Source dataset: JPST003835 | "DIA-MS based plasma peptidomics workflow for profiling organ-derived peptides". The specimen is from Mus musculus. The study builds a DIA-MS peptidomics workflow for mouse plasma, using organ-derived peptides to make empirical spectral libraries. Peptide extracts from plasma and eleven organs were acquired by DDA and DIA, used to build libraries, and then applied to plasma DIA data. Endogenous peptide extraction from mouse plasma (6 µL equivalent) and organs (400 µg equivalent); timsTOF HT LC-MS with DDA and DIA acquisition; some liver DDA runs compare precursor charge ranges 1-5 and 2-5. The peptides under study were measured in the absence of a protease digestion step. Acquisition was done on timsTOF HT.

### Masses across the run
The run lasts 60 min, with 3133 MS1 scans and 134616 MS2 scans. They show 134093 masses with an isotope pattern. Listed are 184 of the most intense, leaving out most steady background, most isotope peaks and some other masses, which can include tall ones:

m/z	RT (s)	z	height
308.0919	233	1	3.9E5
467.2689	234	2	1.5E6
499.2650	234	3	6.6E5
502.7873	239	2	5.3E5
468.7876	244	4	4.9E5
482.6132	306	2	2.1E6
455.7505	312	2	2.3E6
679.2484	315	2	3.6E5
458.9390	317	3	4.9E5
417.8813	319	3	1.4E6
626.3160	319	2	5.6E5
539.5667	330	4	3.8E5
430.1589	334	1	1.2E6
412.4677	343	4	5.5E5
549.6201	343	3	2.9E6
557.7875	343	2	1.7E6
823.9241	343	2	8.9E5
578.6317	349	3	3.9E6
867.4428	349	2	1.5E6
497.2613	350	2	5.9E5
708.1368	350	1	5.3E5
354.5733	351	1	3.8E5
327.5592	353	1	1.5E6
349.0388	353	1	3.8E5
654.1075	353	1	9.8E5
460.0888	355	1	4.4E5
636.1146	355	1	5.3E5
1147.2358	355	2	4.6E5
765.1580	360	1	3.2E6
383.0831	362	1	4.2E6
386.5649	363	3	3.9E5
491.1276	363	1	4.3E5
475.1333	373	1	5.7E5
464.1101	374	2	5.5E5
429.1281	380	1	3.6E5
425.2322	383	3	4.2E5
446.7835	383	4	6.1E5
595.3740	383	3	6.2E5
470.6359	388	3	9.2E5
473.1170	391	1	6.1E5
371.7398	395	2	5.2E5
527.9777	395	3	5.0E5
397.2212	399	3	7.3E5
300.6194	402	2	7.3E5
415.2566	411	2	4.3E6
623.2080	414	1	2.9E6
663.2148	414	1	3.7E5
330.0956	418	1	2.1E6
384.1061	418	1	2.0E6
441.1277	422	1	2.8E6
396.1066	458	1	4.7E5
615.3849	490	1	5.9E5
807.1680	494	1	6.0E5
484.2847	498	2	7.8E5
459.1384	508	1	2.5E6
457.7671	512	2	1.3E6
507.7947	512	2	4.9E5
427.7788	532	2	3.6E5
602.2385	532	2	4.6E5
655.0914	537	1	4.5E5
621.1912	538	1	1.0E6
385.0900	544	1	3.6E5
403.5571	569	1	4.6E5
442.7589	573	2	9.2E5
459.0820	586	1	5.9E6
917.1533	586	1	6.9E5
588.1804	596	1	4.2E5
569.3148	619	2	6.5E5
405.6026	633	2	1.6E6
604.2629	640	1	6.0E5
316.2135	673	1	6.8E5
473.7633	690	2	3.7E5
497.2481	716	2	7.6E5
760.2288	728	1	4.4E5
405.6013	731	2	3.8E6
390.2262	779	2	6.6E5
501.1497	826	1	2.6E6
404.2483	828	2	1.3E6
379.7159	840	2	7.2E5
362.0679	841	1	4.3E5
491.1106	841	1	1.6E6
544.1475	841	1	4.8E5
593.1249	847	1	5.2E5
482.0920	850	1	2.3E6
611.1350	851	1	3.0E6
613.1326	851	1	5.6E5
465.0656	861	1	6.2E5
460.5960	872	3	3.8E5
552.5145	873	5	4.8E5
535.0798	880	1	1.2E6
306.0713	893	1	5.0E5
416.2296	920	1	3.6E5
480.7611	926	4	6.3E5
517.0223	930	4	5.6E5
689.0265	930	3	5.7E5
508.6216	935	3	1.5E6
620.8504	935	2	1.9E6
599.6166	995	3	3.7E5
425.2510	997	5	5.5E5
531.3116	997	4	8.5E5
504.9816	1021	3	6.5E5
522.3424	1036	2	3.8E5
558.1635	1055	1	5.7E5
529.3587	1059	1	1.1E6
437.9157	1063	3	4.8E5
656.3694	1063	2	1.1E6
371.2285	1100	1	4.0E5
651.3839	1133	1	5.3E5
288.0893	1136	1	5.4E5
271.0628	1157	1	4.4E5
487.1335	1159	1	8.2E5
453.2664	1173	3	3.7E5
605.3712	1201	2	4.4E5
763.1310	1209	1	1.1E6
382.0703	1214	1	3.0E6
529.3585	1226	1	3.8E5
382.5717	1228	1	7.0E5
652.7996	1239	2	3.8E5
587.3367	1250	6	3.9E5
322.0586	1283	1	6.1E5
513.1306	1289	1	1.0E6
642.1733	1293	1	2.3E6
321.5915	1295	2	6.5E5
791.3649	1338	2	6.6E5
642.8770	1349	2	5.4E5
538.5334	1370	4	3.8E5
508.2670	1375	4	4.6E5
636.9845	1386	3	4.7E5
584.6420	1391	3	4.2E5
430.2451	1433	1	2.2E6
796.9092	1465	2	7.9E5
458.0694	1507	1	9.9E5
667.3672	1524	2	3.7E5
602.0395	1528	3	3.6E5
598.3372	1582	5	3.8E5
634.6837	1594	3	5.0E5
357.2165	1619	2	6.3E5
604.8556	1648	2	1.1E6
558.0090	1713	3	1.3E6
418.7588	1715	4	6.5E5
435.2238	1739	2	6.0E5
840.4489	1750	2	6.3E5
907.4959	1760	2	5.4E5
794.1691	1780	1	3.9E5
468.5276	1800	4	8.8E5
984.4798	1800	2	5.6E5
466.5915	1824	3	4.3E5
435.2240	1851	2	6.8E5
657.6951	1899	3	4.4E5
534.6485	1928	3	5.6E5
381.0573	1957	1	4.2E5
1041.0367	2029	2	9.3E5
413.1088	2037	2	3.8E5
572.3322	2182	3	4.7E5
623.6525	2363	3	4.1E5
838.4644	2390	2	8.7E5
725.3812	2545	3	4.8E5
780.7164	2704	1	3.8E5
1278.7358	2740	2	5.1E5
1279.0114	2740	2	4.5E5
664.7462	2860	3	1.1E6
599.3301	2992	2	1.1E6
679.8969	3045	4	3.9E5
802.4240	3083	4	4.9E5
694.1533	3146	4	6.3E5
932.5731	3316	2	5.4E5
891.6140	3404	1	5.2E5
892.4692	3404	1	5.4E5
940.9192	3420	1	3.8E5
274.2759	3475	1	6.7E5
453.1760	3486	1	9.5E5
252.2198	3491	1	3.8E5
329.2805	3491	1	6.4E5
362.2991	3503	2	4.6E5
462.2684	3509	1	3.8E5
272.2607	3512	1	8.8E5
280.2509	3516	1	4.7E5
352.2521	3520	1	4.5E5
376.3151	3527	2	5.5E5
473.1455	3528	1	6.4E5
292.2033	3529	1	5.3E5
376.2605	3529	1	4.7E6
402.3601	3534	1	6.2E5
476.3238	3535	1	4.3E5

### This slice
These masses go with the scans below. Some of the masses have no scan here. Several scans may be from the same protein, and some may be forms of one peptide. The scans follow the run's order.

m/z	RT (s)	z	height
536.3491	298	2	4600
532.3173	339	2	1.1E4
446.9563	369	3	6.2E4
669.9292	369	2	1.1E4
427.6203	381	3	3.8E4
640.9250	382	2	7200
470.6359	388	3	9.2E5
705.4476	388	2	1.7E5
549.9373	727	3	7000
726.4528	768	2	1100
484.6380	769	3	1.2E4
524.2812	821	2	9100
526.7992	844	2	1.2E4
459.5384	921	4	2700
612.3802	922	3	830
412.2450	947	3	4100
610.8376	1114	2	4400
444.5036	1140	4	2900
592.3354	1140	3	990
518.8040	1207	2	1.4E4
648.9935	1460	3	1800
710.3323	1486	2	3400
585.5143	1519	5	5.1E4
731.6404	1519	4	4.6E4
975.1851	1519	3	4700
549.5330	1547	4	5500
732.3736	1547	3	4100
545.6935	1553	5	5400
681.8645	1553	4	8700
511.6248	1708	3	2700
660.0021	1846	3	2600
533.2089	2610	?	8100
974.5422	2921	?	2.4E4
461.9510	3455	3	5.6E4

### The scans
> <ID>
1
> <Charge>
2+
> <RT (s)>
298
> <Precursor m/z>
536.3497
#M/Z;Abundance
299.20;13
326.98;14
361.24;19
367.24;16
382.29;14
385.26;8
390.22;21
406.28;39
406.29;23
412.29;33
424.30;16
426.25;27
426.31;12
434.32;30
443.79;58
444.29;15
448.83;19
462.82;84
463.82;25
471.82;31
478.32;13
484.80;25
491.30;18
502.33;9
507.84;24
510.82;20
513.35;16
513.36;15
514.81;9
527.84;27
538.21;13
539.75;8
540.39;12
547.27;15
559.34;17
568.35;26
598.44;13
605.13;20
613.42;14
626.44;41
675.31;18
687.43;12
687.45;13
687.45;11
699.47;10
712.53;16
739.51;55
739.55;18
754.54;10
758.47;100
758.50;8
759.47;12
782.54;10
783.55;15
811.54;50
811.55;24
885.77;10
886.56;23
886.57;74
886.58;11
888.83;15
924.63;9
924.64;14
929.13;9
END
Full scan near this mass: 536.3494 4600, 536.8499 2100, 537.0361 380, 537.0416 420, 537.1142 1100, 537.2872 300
Ions assigned:
mz,ion
559.34,y(5)
687.43,y(6) +K
758.47,y(7) +A
886.57,y(8) +K
443.79,y(8)^2+
507.84,y(9)^2+ +K
385.26,b(4)
513.35,b(5) +K
811.55,b(8) +KGI
406.28,b(8)^2+
924.64,b(9) +L
462.82,b(9)^2+
367.24,b(4)-H2O
527.84,precursor-NH3^2+
412.29,internal KGIL
Suggested sequence: GKKAKKGILE (0.99)

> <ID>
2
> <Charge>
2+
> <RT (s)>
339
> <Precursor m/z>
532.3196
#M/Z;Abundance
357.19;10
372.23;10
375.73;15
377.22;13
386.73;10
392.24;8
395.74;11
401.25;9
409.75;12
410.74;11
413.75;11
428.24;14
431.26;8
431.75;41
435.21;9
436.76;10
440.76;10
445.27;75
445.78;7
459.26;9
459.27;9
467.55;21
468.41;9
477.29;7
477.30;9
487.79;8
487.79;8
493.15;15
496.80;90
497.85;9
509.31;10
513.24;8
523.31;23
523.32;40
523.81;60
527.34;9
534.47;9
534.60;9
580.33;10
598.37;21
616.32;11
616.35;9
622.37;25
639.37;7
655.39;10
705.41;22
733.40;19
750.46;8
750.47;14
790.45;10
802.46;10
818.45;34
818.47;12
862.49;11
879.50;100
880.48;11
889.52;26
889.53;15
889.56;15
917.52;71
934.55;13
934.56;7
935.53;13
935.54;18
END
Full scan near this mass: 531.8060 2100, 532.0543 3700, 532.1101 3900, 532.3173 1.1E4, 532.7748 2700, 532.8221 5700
Ions assigned:
mz,ion
622.37,y(5)
750.46,y(6) +K
375.73,y(6)^2+
879.50,y(7) +E
496.80,y(8)^2+ +L
598.37,b(5)
655.39,b(6) +G
818.45,b(7) +Y
917.52,b(8) +V
459.26,b(8)^2+
862.49,y(7)-NH3
431.26,y(7)-H2O^2+
431.75,y(7)-NH3^2+
487.79,y(8)-H2O^2+
790.45,a(7)
523.31,precursor-H2O^2+
523.81,precursor-NH3^2+
Suggested sequence: ALEKRGYVK (0.99)

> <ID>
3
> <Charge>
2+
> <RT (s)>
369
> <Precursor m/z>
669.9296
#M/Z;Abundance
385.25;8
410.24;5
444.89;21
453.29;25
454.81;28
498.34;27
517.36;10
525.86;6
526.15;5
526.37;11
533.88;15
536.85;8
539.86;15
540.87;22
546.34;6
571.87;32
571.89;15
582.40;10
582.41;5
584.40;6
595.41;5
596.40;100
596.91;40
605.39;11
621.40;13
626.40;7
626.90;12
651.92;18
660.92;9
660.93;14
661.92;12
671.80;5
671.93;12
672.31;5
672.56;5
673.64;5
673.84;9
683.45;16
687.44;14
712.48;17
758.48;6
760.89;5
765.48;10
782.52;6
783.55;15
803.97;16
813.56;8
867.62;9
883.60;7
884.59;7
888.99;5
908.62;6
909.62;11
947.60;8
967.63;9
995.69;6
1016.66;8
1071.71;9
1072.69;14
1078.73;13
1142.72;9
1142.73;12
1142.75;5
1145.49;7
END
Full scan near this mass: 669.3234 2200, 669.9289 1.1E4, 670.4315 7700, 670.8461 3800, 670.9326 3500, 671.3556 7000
Relative to scan 1, this peptide measures about 267.16 Da heavier. Shared peaks include scan 1's y(6) and y(7). Moved by the same mass, divided by the ion's charge: that scan's b(8) to 1078.73 (b(11) here), b(8)^2+ to 539.86 (b(11)^2+ here), b(9)^2+ to 596.40 (b(12)^2+ here).
Ions assigned:
mz,ion
687.44,y(6)
758.48,y(7) +A
1142.72,y(11)
571.87,y(11)^2+
621.40,y(12)^2+ +V
453.29,b(5)
908.62,b(9)
454.81,b(9)^2+
1078.73,b(11) +GI
539.86,b(11)^2+
596.40,b(12)^2+ +L
947.60,b(10)-H2O
660.92,precursor-H2O^2+
385.25,internal AGKK
Suggested sequence: PVAGKKAKKGILE (0.99)

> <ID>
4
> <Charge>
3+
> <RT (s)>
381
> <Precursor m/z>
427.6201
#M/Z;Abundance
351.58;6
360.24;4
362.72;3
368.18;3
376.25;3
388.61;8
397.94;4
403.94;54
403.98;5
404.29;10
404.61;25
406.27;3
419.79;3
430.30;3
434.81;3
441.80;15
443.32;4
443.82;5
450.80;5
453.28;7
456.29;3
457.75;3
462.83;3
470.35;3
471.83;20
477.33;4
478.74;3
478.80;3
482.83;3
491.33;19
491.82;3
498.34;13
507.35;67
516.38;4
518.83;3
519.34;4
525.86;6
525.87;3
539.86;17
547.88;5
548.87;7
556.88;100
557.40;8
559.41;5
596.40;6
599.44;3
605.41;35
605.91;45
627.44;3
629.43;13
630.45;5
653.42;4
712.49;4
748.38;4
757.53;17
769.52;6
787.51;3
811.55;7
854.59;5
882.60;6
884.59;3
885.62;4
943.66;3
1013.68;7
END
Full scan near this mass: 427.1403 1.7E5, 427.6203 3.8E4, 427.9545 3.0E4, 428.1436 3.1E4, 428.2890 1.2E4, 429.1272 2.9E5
Ions assigned:
mz,ion
430.30,y(4)
629.43,y(6) +AK
757.53,y(7) +K
885.62,y(8) +K
443.32,y(8)^2+
471.83,y(9)^2+ +G
1013.68,y(10) +A
507.35,y(10)^2+
556.88,y(11)^2+ +V
605.41,y(12)^2+ +P
518.83,b(11)^2+
434.81,y(8)-NH3^2+
519.34,b(11)^2+ isotope
605.91,y(12)^2+ isotope
Suggested sequence: APVAGKKAKKGIL (0.99)

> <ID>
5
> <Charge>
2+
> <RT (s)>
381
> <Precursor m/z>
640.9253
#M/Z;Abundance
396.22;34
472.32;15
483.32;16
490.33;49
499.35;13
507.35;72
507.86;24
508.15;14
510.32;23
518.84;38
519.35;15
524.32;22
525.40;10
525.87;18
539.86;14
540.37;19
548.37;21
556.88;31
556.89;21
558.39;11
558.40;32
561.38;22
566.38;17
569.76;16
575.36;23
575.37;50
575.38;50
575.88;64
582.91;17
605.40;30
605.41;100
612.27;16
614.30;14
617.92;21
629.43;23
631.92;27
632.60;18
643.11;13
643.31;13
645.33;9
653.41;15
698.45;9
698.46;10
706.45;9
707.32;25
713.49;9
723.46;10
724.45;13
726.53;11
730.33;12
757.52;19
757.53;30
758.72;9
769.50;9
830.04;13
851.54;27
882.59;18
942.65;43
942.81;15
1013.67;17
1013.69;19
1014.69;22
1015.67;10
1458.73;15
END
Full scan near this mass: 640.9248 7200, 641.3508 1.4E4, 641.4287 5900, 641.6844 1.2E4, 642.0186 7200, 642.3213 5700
The same neutral mass as scan 4, in a different charge state and at about the same time. Recurring here: that scan's b(11)^2+, y(6), y(7), y(10), y(10)^2+, y(11)^2+ and y(12)^2+.
Ions assigned:
mz,ion
558.40,y(5)
629.43,y(6) +A
757.53,y(7) +K
942.65,y(9) +GK
1013.69,y(10) +A
507.35,y(10)^2+
556.88,y(11)^2+ +V
605.41,y(12)^2+ +P
396.22,b(5)
524.32,b(6) +K
723.46,b(8) +KA
851.54,b(9) +K
490.33,b(10)^2+ +K
518.84,b(11)^2+ +G
575.37,b(12)^2+ +I
548.37,y(11)-NH3^2+
510.32,b(11)-NH3^2+
566.38,b(12)-H2O^2+
631.92,precursor-H2O^2+
575.88,b(12)^2+ isotope
Suggested sequence: APVAGKKAKKGIL (0.99)

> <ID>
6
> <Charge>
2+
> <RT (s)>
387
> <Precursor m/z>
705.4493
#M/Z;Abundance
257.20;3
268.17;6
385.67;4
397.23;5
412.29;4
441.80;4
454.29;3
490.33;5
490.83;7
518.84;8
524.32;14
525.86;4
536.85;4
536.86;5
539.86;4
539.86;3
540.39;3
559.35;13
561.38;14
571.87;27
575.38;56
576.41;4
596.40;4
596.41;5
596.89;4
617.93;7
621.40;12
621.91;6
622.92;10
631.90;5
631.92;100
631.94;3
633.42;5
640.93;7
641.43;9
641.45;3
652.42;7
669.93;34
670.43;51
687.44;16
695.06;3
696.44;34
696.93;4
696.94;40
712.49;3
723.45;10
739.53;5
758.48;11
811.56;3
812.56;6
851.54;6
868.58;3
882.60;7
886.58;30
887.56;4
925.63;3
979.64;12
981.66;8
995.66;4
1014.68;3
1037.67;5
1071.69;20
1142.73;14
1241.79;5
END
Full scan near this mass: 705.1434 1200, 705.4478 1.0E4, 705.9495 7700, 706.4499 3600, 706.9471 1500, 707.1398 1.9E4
Relative to scan 3, this peptide measures about 71.04 Da heavier. Shared peaks include that scan's y(6), y(7), y(11), y(11)^2+ and y(12)^2+. Moved by the same mass, divided by the ion's charge: scan 3's b(5) to 524.32 (b(6) here), b(9) to 979.64 (b(10) here), b(9)^2+ to 490.33 (b(10)^2+ here), b(11)^2+ to 575.38 (b(12)^2+ here), b(12)^2+ to 631.92 (b(13)^2+ here).
Ions assigned:
mz,ion
559.35,y(5)
687.44,y(6) +K
758.48,y(7) +A
886.58,y(8) +K
1014.68,y(9) +K
1071.69,y(10) +G
1142.73,y(11) +A
571.87,y(11)^2+
1241.79,y(12) +V
621.40,y(12)^2+
669.93,y(13)^2+ +P
268.17,b(3) +APV
524.32,b(6) +AGK
652.42,b(7) +K
723.45,b(8) +A
851.54,b(9) +K
979.64,b(10) +K
490.33,b(10)^2+
518.84,b(11)^2+ +G
575.38,b(12)^2+ +I
631.92,b(13)^2+ +L
622.92,b(13)-H2O^2+
696.44,precursor-H2O^2+
696.93,precursor-NH3^2+
257.20,internal KK
412.29,internal KGIL
490.83,b(10)^2+ isotope
670.43,y(13)^2+ isotope
696.94,precursor-H2O^2+ isotope
Suggested sequence: APVAGKKAKKGILE (0.99)

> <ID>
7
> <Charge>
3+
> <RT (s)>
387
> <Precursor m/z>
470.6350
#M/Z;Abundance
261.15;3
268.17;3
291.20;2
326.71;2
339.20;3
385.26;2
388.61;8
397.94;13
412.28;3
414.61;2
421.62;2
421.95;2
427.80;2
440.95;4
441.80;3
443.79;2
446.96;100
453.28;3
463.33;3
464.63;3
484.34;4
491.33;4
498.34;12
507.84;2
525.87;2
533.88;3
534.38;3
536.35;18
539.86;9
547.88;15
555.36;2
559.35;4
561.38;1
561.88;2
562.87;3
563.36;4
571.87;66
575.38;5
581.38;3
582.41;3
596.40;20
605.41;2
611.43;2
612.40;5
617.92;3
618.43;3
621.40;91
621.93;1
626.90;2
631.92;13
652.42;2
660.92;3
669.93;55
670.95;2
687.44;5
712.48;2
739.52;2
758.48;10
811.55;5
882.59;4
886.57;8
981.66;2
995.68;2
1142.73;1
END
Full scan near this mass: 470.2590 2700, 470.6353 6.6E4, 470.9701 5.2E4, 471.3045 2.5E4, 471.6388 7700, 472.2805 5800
The same neutral mass as scan 6, in a different charge state and at about the same time. Recurring here: that scan's y(5), y(6), y(7), y(8), y(11), y(11)^2+, y(12)^2+ and y(13)^2+.
Ions assigned:
mz,ion
261.15,y(2) +LE
559.35,y(5) +KGI
687.44,y(6) +K
758.48,y(7) +A
886.57,y(8) +K
443.79,y(8)^2+
507.84,y(9)^2+ +K
536.35,y(10)^2+ +G
1142.73,y(11) +A
571.87,y(11)^2+
621.40,y(12)^2+ +V
414.61,y(12)^3+
669.93,y(13)^2+ +P
446.96,y(13)^3+
268.17,b(3) +APV
339.20,b(4) +A
652.42,b(7) +GKK
326.71,b(7)^2+
575.38,b(12)^2+
631.92,b(13)^2+ +L
562.87,y(11)-H2O^2+
612.40,y(12)-H2O^2+
660.92,y(13)-H2O^2+
464.63,precursor-H2O^3+
385.26,internal AGKK
453.28,internal PVAGK
563.36,y(11)-H2O^2+ isotope
Suggested sequence: APVAGKKAKKGILE (0.99)

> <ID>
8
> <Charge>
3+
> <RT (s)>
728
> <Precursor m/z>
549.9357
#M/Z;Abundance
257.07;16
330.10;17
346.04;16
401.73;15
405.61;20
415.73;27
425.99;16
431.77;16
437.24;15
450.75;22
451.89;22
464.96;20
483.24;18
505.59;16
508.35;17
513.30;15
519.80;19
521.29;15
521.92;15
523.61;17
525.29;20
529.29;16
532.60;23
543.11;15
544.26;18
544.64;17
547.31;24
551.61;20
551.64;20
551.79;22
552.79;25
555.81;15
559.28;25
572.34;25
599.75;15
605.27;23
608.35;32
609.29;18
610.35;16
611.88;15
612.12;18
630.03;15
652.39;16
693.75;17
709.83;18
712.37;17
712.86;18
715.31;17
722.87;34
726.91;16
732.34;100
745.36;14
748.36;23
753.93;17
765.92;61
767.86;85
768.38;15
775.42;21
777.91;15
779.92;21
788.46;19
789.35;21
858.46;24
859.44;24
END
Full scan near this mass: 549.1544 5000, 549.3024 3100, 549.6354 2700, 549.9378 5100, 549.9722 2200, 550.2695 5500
Ions assigned:
mz,ion
605.27,y(5)
789.35,y(7) +PS
732.34,y(13)^2+
767.86,y(14)^2+ +A
859.44,b(8)
544.26,precursor-NH3^3+
Suggested sequence: IASGRPYNPSMSRPD (0.90)

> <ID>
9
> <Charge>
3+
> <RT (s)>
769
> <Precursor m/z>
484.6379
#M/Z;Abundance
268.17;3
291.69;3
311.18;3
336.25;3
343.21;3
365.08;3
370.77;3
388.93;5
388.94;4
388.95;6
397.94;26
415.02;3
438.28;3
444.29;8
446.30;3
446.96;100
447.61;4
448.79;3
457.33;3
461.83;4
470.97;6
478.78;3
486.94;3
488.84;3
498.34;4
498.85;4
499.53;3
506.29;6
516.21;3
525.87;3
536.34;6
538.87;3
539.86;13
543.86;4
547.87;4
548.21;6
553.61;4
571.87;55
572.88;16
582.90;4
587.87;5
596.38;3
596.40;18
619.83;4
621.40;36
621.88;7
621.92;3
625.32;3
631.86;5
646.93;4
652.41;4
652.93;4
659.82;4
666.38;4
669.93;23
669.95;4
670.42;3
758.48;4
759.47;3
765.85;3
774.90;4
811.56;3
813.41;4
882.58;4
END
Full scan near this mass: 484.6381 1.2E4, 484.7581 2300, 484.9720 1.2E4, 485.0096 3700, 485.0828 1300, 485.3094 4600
Against scan 6, this peptide measures about 42.01 Da heavier. Recurring here: that scan's y(7), y(11)^2+, y(12)^2+ and y(13)^2+. Moved by the same mass, divided by the ion's charge: scan 6's b(12)^2+ to 596.38, b(13)^2+ to 652.93.
Ions assigned:
mz,ion
758.48,y(7)
536.34,y(10)^2+ +GKK
571.87,y(11)^2+ +A
621.40,y(12)^2+ +V
669.93,y(13)^2+ +P
446.96,y(13)^3+
596.38,b(12)^2+
652.93,b(13)^2+ +L
670.42,y(6)-NH3
438.28,b(9)-H2O^2+
587.87,b(12)-NH3^2+
268.17,internal PVA
Suggested sequence: [Acetyl]-APVAGKKAKKGILE (0.99)

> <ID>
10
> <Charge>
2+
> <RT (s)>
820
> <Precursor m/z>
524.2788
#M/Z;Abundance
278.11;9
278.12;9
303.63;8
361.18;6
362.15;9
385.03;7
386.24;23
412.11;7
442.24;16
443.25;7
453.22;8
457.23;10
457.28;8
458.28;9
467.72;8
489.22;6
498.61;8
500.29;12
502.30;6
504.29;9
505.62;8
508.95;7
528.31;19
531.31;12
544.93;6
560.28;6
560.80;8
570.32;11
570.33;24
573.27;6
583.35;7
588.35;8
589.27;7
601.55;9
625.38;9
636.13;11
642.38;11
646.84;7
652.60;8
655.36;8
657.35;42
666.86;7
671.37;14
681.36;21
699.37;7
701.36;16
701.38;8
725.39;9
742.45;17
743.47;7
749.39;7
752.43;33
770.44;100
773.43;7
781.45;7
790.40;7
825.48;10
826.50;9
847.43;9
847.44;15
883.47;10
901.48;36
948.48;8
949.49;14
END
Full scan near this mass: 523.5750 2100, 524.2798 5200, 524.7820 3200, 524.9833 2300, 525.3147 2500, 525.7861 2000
Ions assigned:
mz,ion
278.11,y(2) +MQ
847.44,y(8)
948.48,y(9) +T
386.24,b(4)
457.28,b(5) +A
528.31,b(6) +A
657.35,b(7) +E
770.44,b(8) +L
901.48,b(9) +M
573.27,y(5)-H2O
752.43,b(8)-H2O
883.47,b(9)-H2O
442.24,b(9)-H2O^2+
742.45,a(8)
Suggested sequence: VTKGAAELMQ (0.99)

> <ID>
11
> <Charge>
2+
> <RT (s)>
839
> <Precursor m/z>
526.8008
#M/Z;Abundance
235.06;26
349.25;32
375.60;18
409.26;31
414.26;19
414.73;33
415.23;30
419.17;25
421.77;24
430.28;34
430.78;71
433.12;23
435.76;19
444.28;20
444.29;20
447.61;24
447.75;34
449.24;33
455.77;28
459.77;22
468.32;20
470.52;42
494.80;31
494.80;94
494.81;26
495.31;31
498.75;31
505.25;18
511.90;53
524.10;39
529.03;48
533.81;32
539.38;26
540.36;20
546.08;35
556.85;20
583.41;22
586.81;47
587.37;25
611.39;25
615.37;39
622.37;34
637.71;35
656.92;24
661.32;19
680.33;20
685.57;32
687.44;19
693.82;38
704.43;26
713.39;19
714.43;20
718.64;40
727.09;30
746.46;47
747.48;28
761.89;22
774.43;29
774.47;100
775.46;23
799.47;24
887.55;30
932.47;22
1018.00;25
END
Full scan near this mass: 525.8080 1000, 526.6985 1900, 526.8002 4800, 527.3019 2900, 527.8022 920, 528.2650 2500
Ions assigned:
mz,ion
455.77,y(7)^2+
540.36,b(5)
774.47,b(7) +AY
887.55,b(8) +L
444.28,b(8)^2+
435.76,b(8)-NH3^2+
494.80,precursor-CH4SO^2+
Suggested sequence: AARLKAYLM[Oxidation] (0.90)

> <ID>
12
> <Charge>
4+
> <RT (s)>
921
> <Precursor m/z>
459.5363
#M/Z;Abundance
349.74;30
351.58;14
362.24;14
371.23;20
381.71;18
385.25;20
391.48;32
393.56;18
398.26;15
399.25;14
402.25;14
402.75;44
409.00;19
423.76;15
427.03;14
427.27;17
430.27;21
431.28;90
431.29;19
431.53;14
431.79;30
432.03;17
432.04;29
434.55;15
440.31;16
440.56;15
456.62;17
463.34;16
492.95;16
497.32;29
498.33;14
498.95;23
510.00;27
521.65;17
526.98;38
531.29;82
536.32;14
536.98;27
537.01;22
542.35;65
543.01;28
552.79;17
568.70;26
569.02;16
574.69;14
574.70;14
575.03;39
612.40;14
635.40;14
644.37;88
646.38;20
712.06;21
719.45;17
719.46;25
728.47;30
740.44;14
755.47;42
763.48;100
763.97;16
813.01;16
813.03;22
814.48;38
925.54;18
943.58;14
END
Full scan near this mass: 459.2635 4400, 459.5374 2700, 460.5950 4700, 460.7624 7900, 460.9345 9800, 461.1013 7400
Relative to scan 9, this peptide measures about 383.22 Da heavier. Moved by the same mass, divided by the ion's charge: scan 9's y(11)^2+ to 763.48 (y(14)^2+ here), y(12)^2+ to 813.01 (y(15)^2+ here), y(13)^3+ to 574.70 (y(16)^3+ here).
Ions assigned:
mz,ion
402.25,y(3) +RLN
644.37,y(5) +LE
814.48,y(7) +GI
635.40,y(11)^2+
763.48,y(14)^2+ +AGK
813.01,y(15)^2+ +V
542.35,y(15)^3+
574.70,y(16)^3+ +P
925.54,y(8)-NH3
719.45,y(13)-NH3^2+
385.25,internal AGKK
Suggested sequence: [Acetyl]-APVAGKKAKKGILERLN (0.99)

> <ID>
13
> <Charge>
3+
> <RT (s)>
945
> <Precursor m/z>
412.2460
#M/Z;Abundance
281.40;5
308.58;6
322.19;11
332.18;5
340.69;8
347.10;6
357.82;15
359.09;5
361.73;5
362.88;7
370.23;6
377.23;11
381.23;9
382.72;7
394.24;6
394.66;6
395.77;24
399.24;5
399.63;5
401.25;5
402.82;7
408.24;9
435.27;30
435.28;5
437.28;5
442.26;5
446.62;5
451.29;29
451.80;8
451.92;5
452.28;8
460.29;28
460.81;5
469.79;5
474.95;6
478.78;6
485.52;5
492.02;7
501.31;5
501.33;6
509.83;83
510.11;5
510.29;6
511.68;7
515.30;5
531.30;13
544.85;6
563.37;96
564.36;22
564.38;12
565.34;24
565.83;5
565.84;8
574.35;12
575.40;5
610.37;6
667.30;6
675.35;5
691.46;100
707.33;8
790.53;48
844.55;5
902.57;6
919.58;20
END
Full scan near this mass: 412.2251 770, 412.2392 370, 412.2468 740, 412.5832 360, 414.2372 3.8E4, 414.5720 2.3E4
Ions assigned:
mz,ion
322.19,y(2) +FR
435.27,y(3) +I
563.37,y(4) +K
691.46,y(5) +K
790.53,y(6) +V
395.77,y(6)^2+
919.58,y(7) +E
460.29,y(7)^2+
509.83,y(8)^2+ +V
574.35,y(9)^2+ +E
451.29,y(7)-H2O^2+
501.31,y(8)-NH3^2+
565.34,y(9)-H2O^2+
565.84,y(9)-NH3^2+
Suggested sequence: SEVEVKKIFR (0.99)

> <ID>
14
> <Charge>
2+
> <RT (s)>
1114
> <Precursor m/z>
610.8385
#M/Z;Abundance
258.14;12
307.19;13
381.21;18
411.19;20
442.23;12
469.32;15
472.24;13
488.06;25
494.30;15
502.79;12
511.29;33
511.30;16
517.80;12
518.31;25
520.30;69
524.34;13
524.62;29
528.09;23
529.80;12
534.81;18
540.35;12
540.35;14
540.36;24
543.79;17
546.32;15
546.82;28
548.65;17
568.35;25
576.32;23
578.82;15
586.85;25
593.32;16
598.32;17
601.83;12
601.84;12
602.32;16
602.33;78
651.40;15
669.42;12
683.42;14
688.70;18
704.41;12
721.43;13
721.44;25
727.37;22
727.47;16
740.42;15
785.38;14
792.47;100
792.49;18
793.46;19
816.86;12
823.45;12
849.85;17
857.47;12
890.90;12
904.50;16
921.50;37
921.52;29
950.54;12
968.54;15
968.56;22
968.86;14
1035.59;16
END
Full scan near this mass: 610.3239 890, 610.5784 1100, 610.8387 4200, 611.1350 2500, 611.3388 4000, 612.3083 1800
Ions assigned:
mz,ion
381.21,y(3) +KAY
494.30,y(4) +L
721.44,y(6) +AR
792.47,y(7) +A
921.52,y(8) +E
517.80,y(9)^2+ +L
546.32,y(10)^2+ +G
727.37,b(7)
968.56,b(9) +LK
520.30,b(10)^2+ +A
704.41,y(6)-NH3
904.50,y(8)-NH3
411.19,b(4)-H2O
950.54,b(9)-H2O
511.29,b(10)-H2O^2+
601.83,precursor-H2O^2+
602.32,precursor-NH3^2+
469.32,internal ARLK
Suggested sequence: EGLEAARLKAY (0.99)

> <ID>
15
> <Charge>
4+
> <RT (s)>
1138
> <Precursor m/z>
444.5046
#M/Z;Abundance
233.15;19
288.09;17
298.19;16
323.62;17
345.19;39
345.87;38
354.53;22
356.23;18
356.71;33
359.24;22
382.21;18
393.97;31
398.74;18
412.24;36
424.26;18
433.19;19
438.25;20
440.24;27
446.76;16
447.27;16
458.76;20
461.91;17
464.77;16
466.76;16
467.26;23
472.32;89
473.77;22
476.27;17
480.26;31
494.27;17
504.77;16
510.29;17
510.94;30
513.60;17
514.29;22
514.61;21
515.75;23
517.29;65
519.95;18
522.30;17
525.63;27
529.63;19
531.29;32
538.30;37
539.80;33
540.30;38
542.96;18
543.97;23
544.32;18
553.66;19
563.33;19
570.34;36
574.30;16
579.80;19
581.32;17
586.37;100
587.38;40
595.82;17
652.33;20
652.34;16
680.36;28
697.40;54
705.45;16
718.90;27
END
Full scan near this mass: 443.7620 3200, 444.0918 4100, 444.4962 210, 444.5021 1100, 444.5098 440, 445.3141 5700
Ions assigned:
mz,ion
359.24,y(3) +RIA
472.32,y(4) +L
586.37,y(5) +N
356.71,b(6)^2+
438.25,b(7)^2+ +Y
531.29,b(8)^2+ +W
354.53,b(8)^3+
652.33,b(10)^2+ +QN
697.40,y(6)-NH3
652.34,y(10)-NH3^2+
440.24,precursor-NH3^4+
Suggested sequence: ARARKEYWQNLRIA (0.90)

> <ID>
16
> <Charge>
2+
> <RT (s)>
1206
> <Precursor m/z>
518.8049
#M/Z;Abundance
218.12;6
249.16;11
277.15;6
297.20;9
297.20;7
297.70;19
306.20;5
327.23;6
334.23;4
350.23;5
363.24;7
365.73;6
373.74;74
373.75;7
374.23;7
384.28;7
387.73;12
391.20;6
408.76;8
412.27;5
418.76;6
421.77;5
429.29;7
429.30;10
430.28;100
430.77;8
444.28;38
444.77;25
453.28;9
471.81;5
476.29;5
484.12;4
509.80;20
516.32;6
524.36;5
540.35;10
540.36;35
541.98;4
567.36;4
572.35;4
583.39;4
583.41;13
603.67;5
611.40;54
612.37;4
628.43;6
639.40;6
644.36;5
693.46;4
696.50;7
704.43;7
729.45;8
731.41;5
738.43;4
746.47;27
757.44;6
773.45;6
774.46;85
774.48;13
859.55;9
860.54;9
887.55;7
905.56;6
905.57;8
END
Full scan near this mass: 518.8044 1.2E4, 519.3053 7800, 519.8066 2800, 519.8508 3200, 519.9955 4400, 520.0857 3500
Relative to scan 11, the neutral mass is about 15.99 Da lighter. Recurring here: scan 11's b(5), b(7), b(8) and b(8)^2+.
Ions assigned:
mz,ion
738.43,y(6)
412.27,b(4)
540.36,b(5) +K
611.40,b(6) +A
306.20,b(6)^2+
774.46,b(7) +Y
387.73,b(7)^2+
887.55,b(8) +L
444.28,b(8)^2+
297.20,b(6)-H2O^2+
757.44,b(7)-NH3
384.28,a(4)
583.41,a(6)
746.47,a(7)
859.55,a(8)
509.80,precursor-H2O^2+
860.54,a(8) isotope
Suggested sequence: AARLKAYLM (0.99)

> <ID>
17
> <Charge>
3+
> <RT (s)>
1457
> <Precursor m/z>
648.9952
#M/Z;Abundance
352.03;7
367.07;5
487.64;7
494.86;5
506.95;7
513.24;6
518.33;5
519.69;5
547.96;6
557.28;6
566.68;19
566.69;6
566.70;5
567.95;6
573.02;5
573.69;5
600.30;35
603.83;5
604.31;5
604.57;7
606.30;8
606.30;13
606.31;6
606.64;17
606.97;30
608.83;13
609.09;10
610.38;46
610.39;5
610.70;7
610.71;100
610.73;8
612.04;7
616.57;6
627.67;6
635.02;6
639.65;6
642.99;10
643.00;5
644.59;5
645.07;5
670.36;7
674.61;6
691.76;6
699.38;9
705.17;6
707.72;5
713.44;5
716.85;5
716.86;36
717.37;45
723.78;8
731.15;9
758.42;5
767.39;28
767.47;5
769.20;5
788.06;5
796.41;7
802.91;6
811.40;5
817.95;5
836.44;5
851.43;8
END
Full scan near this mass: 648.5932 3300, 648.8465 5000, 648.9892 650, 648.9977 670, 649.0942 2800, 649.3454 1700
Ions assigned:
mz,ion
699.38,y(6)
836.44,y(7) +H
603.83,y(11)^2+
716.86,y(13)^2+ +PE
767.39,y(14)^2+ +T
606.30,y(16)^3+ +PW
513.24,b(5)
851.43,y(15)-H2O^2+
642.99,precursor-H2O^3+
606.64,y(16)^3+ isotope
606.97,y(16)^3+ 2nd isotope
717.37,y(13)^2+ isotope
Suggested sequence: AGPWTPEAAVEHPEAVRQ (0.90)

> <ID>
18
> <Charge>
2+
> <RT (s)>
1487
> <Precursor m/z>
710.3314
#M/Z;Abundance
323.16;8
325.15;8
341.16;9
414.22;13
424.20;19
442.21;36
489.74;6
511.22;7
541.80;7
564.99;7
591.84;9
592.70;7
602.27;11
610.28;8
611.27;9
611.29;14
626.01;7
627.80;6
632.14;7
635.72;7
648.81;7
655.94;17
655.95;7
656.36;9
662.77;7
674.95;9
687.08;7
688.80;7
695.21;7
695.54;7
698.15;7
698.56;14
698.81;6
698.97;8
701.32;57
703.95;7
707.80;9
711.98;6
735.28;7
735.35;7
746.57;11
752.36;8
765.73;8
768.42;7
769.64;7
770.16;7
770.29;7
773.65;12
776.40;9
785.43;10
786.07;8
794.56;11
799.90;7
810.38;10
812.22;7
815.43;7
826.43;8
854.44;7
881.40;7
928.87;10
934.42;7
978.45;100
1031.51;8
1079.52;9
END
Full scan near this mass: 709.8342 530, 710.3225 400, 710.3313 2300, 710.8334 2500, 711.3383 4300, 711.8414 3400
Ions assigned:
mz,ion
511.22,y(4)
610.28,y(5) +V
752.36,y(7) +AA
881.40,y(8) +E
978.45,y(9) +P
489.74,y(9)^2+
1079.52,y(10) +T
341.16,b(3) +GPW
442.21,b(4) +T
810.38,b(8)
323.16,b(3)-H2O
424.20,b(4)-H2O
627.80,b(12)-H2O^2+
701.32,precursor-H2O^2+
611.29,internal PWTPE
Suggested sequence: GPWTPEAAVEHPE (0.99)

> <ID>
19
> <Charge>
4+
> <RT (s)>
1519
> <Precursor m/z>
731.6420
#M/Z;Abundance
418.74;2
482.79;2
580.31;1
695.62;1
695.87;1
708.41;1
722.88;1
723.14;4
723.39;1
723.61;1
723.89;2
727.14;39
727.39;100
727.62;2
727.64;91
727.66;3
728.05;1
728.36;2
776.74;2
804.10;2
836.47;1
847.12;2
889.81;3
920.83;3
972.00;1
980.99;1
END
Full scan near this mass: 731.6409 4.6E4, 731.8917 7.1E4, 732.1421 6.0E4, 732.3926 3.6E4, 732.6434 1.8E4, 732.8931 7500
Ions assigned:
mz,ion
580.31,y(5)
708.41,y(6) +K
836.47,y(7) +Q
418.74,y(7)^2+
482.79,y(8)^2+ +K
804.10,y(20)^3+
847.12,y(21)^3+ +E
889.81,y(22)^3+ +K
972.00,b(16)-NH3^2+
727.14,precursor-H2O^4+
727.39,precursor-NH3^4+
727.64,precursor-NH3^4+ isotope
Suggested sequence: QQKEATTEQQLRELFEKQKFKSAQ (0.90)

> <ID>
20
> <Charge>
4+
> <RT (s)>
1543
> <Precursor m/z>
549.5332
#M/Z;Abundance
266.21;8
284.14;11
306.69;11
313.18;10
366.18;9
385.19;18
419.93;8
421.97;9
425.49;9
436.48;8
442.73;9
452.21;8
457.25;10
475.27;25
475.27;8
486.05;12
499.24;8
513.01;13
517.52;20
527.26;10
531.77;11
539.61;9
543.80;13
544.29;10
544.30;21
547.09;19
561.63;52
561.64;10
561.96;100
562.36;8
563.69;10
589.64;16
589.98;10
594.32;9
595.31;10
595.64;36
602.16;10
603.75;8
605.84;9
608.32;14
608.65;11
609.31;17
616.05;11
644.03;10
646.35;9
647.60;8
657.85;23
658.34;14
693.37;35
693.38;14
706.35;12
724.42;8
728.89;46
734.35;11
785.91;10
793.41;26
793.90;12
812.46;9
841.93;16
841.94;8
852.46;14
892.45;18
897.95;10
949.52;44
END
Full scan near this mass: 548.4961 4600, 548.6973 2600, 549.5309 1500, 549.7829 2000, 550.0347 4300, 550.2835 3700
Relative to scan 17, the neutral mass is about 250.14 Da heavier. Moved by the same mass, divided by the ion's charge: scan 17's y(6) to 949.52 (y(8) here), y(11)^2+ to 728.89 (y(13)^2+ here), y(13)^2+ to 841.93 (y(15)^2+ here), y(14)^2+ to 892.45 (y(16)^2+ here).
Ions assigned:
mz,ion
852.46,y(7)
949.52,y(8) +P
475.27,y(8)^2+
543.80,y(9)^2+ +H
608.32,y(10)^2+ +E
657.85,y(11)^2+ +V
693.37,y(12)^2+ +A
728.89,y(13)^2+ +A
793.41,y(14)^2+ +E
841.93,y(15)^2+ +P
561.63,y(15)^3+
892.45,y(16)^2+ +T
595.31,y(16)^3+
531.77,y(19)^4+ +GPW
366.18,internal VEH
385.19,internal PWT
561.96,y(15)^3+ isotope
Suggested sequence: AGPWTPEAAVEHPEAVRQLH (0.99)

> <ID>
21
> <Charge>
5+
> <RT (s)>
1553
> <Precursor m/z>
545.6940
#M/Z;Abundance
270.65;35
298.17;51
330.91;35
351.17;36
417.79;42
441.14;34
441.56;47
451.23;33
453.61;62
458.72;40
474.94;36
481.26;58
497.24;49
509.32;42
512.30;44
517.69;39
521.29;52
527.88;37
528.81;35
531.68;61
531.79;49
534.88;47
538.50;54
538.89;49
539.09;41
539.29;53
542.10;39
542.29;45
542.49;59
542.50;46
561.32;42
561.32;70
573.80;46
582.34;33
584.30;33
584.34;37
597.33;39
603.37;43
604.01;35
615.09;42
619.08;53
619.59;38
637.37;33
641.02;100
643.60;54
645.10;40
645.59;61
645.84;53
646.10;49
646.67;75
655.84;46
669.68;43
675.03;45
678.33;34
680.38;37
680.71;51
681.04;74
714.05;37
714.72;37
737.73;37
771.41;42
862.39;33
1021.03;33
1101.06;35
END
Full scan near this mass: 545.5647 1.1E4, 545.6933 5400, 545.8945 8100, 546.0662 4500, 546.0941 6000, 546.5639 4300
Ions assigned:
mz,ion
637.37,y(5)
521.29,y(8)^2+ +FEK
680.38,y(16)^3+
714.05,y(17)^3+ +T
737.73,y(18)^3+ +A
458.72,b(8)^2+
497.24,b(4)-NH3
542.10,precursor-H2O^5+
542.29,precursor-NH3^5+
542.49,precursor-NH3^5+ isotope
Suggested sequence: QQKEATTEQQLRELFEKQKFKS (0.90)

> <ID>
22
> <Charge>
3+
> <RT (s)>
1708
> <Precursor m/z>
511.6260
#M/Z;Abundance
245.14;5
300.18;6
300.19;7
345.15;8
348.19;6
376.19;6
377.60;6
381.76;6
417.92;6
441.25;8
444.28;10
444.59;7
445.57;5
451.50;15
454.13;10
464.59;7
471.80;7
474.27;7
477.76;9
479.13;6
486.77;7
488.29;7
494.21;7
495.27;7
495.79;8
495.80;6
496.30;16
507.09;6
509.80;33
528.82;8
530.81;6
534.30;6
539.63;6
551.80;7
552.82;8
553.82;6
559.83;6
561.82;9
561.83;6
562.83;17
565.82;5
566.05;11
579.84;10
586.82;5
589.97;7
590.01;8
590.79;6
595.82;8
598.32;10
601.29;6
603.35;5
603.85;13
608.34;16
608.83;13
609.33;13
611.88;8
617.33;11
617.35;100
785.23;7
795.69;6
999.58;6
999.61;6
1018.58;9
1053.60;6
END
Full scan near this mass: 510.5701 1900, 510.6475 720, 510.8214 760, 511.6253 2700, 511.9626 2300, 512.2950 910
Ions assigned:
mz,ion
300.19,y(3) +PLA
444.28,b(8)^2+
509.80,b(9)^2+ +M
617.35,b(11)^2+ +SQ
609.33,y(11)-NH3^2+
608.34,b(11)-H2O^2+
608.83,b(11)-NH3^2+
348.19,internal AYL
Suggested sequence: AARLKAYLMSQPLA (0.60)

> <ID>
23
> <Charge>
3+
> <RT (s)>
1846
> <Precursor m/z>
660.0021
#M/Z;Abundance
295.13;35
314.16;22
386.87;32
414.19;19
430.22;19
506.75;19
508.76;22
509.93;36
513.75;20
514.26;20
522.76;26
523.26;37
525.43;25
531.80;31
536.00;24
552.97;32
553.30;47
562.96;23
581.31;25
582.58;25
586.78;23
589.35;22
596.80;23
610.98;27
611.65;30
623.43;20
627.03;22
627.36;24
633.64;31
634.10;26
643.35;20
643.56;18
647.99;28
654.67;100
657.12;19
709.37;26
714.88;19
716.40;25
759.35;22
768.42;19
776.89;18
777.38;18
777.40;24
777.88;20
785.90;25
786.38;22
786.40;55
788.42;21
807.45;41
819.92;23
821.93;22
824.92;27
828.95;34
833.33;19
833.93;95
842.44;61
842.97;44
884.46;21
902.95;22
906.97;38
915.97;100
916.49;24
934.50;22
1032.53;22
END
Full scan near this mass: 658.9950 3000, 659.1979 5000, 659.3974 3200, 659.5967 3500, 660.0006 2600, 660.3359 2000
Ions assigned:
mz,ion
295.13,y(2) +FE
934.50,y(7)
514.26,b(4)
522.76,b(9)^2+
586.78,b(10)^2+ +Q
785.90,b(13)^2+ +LRE
842.44,b(14)^2+ +L
915.97,b(15)^2+ +F
788.42,y(6)-H2O
916.49,y(7)-H2O
523.26,y(8)-NH3^2+
513.75,b(9)-H2O^2+
776.89,b(13)-H2O^2+
777.38,b(13)-NH3^2+
833.93,b(14)-NH3^2+
906.97,b(15)-H2O^2+
777.40,b(13)-H2O^2+ isotope
777.88,b(13)-NH3^2+ isotope
Suggested sequence: QQKEATTEQQLRELFE (0.90)

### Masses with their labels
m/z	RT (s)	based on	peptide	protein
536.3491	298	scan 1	GKKAKKGILE	Bhmt
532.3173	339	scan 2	ALEKRGYVK	Bhmt
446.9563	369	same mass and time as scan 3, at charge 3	PVAGKKAKKGILE	Bhmt
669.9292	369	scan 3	PVAGKKAKKGILE	Bhmt
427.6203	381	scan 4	APVAGKKAKKGIL	Bhmt
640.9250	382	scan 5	APVAGKKAKKGIL	Bhmt
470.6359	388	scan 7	APVAGKKAKKGILE	Bhmt
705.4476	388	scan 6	APVAGKKAKKGILE	Bhmt
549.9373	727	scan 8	IASGRPYNPSMSRPD	Bhmt
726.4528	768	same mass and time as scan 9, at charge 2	[Acetyl]-APVAGKKAKKGILE	Bhmt
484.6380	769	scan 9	[Acetyl]-APVAGKKAKKGILE	Bhmt
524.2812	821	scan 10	VTKGAAELMQ	Bhmt
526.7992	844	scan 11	AARLKAYLM[Oxidation]	Bhmt
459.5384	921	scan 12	[Acetyl]-APVAGKKAKKGILERLN	Bhmt
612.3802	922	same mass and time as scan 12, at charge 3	[Acetyl]-APVAGKKAKKGILERLN	Bhmt
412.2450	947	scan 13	SEVEVKKIFR	Bhmt
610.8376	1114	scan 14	EGLEAARLKAY	Bhmt
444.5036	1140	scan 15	ARARKEYWQNLRIA	Bhmt
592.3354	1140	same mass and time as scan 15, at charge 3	ARARKEYWQNLRIA	Bhmt
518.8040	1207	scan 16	AARLKAYLM	Bhmt
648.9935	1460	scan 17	AGPWTPEAAVEHPEAVRQ	Bhmt
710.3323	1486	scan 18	GPWTPEAAVEHPE	Bhmt
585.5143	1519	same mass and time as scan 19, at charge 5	QQKEATTEQQLRELFEKQKFKSAQ	Bhmt
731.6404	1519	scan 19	QQKEATTEQQLRELFEKQKFKSAQ	Bhmt
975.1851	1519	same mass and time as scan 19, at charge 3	QQKEATTEQQLRELFEKQKFKSAQ	Bhmt
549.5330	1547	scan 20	AGPWTPEAAVEHPEAVRQLH	Bhmt
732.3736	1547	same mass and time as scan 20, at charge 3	AGPWTPEAAVEHPEAVRQLH	Bhmt
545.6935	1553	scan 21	QQKEATTEQQLRELFEKQKFKS	Bhmt
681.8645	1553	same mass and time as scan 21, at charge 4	QQKEATTEQQLRELFEKQKFKS	Bhmt
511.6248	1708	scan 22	AARLKAYLMSQPLA (uncertain)	Bhmt, if the peptide is right
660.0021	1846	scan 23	QQKEATTEQQLRELFE	Bhmt
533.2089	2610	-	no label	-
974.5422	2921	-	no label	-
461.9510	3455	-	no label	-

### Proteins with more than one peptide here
- Scans 1, 2, 3, 4, 5, 6, 7, 8, 9, 10, 11, 12, 13, 14, 15, 16, 17, 18, 19, 20, 21 and 23: 18 peptides of Betaine--homocysteine S-methyltransferase 1 (Bhmt, O35490). These scans cover residues 2-18, 32-60, 133-142, 233-245, 345-371 and 375-407 of its 407 residues. Scan 22 may belong here too.